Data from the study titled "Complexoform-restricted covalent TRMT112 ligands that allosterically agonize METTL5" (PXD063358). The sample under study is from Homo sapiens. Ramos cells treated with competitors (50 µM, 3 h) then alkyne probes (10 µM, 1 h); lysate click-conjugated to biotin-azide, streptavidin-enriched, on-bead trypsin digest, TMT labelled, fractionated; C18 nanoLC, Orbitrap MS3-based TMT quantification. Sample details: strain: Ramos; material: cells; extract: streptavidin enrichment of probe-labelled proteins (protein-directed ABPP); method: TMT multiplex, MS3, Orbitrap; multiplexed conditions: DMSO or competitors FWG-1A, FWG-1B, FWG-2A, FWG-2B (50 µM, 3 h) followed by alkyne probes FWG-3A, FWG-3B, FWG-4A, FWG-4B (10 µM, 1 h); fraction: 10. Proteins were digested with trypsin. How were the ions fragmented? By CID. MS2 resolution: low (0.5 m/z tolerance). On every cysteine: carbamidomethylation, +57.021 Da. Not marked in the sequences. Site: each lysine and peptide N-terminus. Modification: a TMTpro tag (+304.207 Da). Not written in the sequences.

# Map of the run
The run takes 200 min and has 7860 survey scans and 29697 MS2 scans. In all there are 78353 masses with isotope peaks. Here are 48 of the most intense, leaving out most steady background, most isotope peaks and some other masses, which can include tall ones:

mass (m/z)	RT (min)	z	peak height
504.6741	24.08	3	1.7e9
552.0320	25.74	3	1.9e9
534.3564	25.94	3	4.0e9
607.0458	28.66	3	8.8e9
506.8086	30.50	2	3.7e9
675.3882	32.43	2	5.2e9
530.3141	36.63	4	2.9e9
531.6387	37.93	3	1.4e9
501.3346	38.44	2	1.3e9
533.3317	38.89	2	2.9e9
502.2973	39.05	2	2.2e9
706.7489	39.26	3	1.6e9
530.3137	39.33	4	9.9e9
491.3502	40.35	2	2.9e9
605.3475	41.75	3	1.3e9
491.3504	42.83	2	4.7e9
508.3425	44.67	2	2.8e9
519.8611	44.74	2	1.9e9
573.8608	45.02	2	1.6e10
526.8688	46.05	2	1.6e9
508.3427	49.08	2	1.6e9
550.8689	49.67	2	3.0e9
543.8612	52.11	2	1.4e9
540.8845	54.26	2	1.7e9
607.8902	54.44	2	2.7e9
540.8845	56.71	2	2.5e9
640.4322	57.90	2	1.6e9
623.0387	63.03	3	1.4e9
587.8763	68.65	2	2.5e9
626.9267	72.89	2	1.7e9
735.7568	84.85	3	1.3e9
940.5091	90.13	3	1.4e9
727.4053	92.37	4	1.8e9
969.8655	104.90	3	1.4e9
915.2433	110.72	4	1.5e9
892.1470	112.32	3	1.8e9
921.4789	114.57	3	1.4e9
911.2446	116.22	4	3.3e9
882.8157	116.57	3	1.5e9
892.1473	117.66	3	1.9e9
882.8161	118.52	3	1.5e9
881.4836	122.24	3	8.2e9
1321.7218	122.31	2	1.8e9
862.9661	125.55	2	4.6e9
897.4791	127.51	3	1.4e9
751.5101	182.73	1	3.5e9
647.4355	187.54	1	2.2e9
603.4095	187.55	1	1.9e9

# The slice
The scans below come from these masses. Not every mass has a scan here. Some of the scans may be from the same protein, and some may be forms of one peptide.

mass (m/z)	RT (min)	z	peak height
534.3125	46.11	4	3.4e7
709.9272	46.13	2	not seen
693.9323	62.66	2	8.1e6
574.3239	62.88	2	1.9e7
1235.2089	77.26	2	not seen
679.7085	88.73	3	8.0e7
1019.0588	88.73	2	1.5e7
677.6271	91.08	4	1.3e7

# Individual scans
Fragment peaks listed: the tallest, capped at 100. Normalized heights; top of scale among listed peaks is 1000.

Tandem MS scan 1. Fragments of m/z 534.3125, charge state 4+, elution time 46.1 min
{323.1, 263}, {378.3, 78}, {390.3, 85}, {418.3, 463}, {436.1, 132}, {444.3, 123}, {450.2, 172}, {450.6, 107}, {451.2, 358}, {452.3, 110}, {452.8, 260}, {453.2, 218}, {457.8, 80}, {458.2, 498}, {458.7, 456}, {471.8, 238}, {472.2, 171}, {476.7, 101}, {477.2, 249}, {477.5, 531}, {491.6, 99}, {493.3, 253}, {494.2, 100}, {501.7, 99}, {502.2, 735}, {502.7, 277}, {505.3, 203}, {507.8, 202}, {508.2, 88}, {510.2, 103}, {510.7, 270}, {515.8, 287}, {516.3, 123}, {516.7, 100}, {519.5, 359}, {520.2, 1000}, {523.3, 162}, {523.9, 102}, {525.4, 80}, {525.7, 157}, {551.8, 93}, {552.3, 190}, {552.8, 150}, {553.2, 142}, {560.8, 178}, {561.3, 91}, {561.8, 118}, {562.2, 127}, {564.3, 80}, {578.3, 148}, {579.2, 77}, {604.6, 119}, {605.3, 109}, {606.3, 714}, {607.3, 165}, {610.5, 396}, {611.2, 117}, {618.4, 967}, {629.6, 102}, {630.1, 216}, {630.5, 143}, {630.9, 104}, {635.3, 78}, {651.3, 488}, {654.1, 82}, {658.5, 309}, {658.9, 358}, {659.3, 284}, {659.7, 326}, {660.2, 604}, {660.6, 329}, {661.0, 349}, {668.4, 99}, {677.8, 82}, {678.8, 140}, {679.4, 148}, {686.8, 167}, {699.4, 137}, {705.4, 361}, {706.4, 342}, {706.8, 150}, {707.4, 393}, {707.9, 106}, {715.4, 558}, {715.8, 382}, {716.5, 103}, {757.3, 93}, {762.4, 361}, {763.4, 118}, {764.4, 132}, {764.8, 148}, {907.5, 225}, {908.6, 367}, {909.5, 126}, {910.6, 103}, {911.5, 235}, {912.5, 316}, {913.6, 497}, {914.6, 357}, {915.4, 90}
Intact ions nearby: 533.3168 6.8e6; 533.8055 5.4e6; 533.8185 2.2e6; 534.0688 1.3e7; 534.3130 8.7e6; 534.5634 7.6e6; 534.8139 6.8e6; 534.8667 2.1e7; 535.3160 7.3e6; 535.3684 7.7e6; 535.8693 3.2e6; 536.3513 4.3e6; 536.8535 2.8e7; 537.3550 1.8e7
Suggested sequence: unassigned

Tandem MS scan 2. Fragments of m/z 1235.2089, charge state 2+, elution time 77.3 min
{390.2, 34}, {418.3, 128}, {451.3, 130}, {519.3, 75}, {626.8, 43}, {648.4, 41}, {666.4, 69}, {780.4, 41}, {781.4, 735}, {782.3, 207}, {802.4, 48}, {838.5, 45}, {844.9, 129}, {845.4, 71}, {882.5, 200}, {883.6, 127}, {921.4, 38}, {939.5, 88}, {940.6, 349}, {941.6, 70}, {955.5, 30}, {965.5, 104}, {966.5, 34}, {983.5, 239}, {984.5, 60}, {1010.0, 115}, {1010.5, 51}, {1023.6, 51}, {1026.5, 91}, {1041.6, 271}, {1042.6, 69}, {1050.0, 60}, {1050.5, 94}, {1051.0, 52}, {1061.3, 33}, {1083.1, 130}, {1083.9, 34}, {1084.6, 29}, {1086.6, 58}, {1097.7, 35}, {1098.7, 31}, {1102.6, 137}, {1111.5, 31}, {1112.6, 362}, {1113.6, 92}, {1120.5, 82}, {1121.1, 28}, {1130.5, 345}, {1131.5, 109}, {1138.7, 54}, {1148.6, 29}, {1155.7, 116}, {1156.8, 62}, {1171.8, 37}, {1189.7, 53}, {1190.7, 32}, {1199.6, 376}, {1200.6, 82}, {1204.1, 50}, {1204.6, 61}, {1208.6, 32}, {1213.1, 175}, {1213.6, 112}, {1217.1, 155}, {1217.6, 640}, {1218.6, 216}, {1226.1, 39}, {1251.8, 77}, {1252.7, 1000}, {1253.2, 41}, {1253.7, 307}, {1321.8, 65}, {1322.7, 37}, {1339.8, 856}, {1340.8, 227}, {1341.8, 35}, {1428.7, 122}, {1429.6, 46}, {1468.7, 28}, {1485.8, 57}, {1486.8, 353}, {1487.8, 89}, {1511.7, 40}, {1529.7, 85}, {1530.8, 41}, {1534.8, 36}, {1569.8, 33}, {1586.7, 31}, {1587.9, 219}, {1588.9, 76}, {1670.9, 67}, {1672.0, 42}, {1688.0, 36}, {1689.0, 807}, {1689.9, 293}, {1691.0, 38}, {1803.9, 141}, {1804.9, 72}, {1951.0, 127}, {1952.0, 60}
Suggested sequence: LTFDTTFSPNTGKK
Match confidence: very strong
Also possible: -
From: Non-selective voltage-gated ion channel VDAC2 (VDAC2, P45880)
Fragment annotation: {"451.3": "y1", "883.6": "y2", "940.6": "y3", "1041.6": "y4", "1155.7": "y5", "1252.7": "y6", "1339.8": "y7", "1486.8": "y8", "1587.9": "y9", "1689.0": "y10", "844.9": "y10++", "1803.9": "y11", "1951.0": "y12", "1026.5": "y13++", "418.3": "b1", "519.3": "b2", "666.4": "b3", "781.4": "b4", "882.5": "b5", "983.5": "b6", "1130.5": "b7", "1217.6": "b8", "1428.7": "b10", "1529.7": "b11", "1586.7": "b12", "1010.0": "b13++", "1023.6": "y4-H2O", "1138.7": "y5-NH3", "1321.8": "y7-H2O", "1468.7": "y8-H2O", "1670.9": "y10-H2O", "648.4": "b3-H2O", "965.5": "b6-H2O", "1112.6": "b7-H2O", "1199.6": "b8-H2O", "1511.7": "b11-H2O", "390.2": "a1", "955.5": "a6", "1102.6": "a7", "1189.7": "a8", "1226.1": "parent-H2O++", "782.3": "b4 isotope", "941.6": "y3 isotope", "984.5": "b6 isotope", "1042.6": "y4 isotope", "1113.6": "b7-H2O isotope", "1131.5": "b7 isotope", "1156.8": "y5 isotope", "1200.6": "b8-H2O isotope", "1218.6": "b8 isotope", "1340.8": "y7 isotope", "1429.6": "b10 isotope", "1487.8": "y8 isotope", "1530.8": "b11 isotope", "1588.9": "y9 isotope", "1689.9": "y10 isotope", "1804.9": "y11 isotope", "1952.0": "y12 isotope"}

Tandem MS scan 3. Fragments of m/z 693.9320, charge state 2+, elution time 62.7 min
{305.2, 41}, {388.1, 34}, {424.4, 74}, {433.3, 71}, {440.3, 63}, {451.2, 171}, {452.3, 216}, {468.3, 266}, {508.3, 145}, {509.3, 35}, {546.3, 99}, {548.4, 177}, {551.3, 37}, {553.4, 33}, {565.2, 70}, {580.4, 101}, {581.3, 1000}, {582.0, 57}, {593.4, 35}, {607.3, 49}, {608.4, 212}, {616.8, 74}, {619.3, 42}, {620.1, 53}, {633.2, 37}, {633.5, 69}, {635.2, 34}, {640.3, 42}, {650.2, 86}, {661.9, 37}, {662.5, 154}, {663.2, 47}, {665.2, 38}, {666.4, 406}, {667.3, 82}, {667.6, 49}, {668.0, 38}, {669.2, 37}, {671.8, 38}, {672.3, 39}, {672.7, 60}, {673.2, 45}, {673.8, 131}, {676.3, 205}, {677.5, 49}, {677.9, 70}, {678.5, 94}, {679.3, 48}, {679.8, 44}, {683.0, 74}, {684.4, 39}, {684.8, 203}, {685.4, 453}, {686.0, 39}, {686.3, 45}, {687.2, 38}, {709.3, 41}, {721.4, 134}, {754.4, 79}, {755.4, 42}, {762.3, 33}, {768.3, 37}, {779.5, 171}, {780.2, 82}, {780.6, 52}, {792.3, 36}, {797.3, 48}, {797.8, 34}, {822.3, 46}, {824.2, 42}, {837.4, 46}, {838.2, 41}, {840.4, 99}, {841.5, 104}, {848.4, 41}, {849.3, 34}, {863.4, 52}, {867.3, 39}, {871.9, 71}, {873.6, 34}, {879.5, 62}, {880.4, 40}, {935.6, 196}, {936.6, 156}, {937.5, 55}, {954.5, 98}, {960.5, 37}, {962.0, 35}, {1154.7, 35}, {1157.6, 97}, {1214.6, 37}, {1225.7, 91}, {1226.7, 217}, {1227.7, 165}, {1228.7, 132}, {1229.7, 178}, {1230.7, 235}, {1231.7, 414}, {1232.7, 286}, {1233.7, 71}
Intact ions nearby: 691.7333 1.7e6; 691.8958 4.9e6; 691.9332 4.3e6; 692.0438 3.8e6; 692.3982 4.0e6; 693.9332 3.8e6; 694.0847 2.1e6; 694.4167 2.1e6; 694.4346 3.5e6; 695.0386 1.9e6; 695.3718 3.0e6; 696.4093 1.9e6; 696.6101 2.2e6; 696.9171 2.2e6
Suggested sequence: FGVITNK
Match confidence: very strong
Also possible: -
From: Thioredoxin domain-containing protein 11 (TXNDC11, Q6PKC3)
Fragment annotation: {"451.2": "y1", "666.4": "y3", "779.5": "y4", "935.6": "y6", "468.3": "y6++", "452.3": "b1", "608.4": "b3", "721.4": "b4", "936.6": "b6", "433.3": "y1-H2O", "548.4": "y2-NH3", "424.4": "a1", "580.4": "a3", "685.4": "parent-H2O++", "667.3": "y3 isotope", "937.5": "b6 isotope"}

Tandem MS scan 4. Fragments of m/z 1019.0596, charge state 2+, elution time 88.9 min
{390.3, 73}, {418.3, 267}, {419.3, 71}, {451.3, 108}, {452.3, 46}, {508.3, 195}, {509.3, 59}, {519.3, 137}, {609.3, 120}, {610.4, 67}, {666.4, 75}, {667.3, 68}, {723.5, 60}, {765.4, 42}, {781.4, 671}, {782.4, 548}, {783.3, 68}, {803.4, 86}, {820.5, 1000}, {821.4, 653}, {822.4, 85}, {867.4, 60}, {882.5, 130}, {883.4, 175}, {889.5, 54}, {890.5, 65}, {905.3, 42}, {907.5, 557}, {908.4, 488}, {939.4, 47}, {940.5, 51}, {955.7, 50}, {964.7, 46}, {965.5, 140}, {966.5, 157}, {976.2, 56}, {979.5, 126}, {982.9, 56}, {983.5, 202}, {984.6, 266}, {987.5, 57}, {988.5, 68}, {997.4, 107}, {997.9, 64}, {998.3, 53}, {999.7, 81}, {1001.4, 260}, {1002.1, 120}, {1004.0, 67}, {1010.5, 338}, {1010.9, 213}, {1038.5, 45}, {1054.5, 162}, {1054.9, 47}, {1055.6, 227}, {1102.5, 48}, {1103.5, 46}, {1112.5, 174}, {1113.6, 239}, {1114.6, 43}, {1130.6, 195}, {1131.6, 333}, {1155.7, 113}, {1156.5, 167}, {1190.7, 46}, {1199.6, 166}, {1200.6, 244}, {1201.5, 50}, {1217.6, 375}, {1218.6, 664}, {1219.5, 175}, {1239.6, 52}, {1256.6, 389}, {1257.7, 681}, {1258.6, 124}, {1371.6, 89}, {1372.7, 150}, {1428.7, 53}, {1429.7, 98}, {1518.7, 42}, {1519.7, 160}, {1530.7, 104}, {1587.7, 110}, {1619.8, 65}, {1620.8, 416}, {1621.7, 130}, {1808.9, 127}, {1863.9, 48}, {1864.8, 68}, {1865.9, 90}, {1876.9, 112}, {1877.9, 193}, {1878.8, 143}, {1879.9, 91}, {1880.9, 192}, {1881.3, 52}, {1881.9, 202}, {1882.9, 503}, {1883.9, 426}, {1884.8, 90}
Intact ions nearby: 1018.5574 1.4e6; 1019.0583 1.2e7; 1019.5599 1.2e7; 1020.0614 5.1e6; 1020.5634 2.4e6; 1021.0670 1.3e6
Against scan 2, the neutral mass is about 432.30 Da lighter. Recurring here: scan 2's b3, b4, b5, b6, b7, b8, b10 and y1. Shifted by that mass: that scan's y3 to 508.3 (y2 here), y4 to 609.3 (y3 here), y5 to 723.5 (y4 here), y6 to 820.5 (y5 here), y7 to 907.5 (y6 here).
Suggested sequence: LTFDTTFSPNTGK
Match confidence: very strong
Also possible: -
From: Non-selective voltage-gated ion channel VDAC2 (VDAC2, P45880)
Fragment annotation: {"451.3": "y1", "508.3": "y2", "609.3": "y3", "723.5": "y4", "820.5": "y5", "907.5": "y6", "1054.5": "y7", "1155.7": "y8", "1256.6": "y9", "1371.6": "y10", "1518.7": "y11", "1619.8": "y12", "418.3": "b1", "519.3": "b2", "666.4": "b3", "781.4": "b4", "882.5": "b5", "983.5": "b6", "1130.6": "b7", "1217.6": "b8", "1428.7": "b10", "803.4": "y5-NH3", "889.5": "y6-H2O", "890.5": "y6-NH3", "1239.6": "y9-NH3", "965.5": "b6-H2O", "1112.5": "b7-H2O", "1199.6": "b8-H2O", "390.3": "a1", "1010.5": "parent-H2O++", "419.3": "b1 isotope", "509.3": "y2 isotope", "821.4": "y5 isotope"}

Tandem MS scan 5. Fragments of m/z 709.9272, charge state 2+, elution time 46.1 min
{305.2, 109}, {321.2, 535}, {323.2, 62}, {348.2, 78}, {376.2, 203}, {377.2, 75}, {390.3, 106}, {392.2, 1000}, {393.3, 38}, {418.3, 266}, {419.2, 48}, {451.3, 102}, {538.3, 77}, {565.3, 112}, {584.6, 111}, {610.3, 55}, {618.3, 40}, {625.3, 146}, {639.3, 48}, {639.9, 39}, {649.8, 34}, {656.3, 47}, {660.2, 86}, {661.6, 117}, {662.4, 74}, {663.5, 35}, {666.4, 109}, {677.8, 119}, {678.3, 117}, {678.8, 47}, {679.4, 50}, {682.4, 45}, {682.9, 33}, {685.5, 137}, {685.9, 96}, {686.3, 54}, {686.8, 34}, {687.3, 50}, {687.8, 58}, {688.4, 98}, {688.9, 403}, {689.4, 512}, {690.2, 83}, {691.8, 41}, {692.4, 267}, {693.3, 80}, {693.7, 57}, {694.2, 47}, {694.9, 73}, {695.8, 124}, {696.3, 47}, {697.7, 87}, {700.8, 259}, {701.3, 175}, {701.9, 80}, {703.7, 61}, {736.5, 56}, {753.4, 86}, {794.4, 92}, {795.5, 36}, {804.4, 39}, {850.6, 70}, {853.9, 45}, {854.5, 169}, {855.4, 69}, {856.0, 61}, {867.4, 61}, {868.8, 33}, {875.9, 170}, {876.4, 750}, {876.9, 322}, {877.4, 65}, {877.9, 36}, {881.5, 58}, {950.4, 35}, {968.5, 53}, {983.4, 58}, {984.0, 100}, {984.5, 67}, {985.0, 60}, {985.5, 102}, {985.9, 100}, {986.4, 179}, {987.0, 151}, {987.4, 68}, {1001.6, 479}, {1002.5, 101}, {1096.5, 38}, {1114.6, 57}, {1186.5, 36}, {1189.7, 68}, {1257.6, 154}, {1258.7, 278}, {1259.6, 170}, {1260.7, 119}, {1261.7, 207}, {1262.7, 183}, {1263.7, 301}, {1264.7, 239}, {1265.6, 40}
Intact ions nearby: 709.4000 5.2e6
Suggested sequence: unidentified

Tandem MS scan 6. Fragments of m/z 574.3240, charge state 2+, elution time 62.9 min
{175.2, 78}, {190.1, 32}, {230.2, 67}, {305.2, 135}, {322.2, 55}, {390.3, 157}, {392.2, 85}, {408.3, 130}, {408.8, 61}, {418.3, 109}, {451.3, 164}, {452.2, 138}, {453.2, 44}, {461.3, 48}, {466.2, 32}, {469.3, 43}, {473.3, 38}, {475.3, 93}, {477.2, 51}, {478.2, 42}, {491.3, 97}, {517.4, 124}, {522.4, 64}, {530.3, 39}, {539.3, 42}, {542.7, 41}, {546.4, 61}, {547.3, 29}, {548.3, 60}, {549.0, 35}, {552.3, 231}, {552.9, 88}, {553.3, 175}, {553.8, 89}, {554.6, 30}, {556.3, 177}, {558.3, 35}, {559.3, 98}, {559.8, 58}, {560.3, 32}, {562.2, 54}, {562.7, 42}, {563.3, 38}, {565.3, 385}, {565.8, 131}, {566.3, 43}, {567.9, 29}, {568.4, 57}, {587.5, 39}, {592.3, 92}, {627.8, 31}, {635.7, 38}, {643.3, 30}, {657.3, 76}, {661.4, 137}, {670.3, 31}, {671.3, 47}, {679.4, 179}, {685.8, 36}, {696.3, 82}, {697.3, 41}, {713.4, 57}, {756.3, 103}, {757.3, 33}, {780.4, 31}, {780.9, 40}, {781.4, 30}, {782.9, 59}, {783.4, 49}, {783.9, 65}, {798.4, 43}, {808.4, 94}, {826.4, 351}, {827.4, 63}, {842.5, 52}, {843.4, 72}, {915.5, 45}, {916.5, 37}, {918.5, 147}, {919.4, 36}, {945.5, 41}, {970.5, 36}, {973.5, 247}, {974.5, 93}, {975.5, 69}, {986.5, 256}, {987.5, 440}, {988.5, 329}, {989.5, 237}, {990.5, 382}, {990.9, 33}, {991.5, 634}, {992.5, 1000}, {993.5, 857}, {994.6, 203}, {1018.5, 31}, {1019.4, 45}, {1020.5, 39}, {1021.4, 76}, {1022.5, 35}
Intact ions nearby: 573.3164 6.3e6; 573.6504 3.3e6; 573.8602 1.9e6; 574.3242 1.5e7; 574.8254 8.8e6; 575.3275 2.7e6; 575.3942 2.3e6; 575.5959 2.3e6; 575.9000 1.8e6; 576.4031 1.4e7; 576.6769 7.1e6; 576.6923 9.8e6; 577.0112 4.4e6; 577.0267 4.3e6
Suggested sequence: SVTSFFR
Match confidence: very strong
Also possible: -
From: Diablo IAP-binding mitochondrial protein (DIABLO, Q9NR28)
Fragment annotation: {"175.2": "y1", "322.2": "y2", "469.3": "y3", "556.3": "y4", "657.3": "y5", "756.3": "y6", "392.2": "b1", "491.3": "b2", "592.3": "b3", "679.4": "b4", "826.4": "b5", "973.5": "b6", "305.2": "y2-NH3", "451.3": "y3-H2O", "539.3": "y4-NH3", "473.3": "b2-H2O", "661.4": "b4-H2O", "808.4": "b5-H2O", "565.3": "parent-H2O++", "757.3": "y6 isotope", "827.4": "b5 isotope", "974.5": "b6 isotope"}

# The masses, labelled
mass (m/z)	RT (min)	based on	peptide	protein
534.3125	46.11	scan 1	not assigned	-
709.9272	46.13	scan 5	not assigned	-
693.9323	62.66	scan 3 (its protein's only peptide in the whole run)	FGVITNK	TXNDC11 (rests on one peptide)
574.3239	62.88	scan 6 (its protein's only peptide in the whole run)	SVTSFFR	DIABLO (rests on one peptide)
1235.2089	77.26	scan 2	LTFDTTFSPNTGKK	VDAC2
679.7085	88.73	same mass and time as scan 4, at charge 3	LTFDTTFSPNTGK	VDAC2
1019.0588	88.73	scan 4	LTFDTTFSPNTGK	VDAC2
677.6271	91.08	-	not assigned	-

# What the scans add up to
- Scans 2 and 4: 2 peptides of Non-selective voltage-gated ion channel VDAC2 (VDAC2, P45880). These scans cover residues 108-121 of its 294 residues.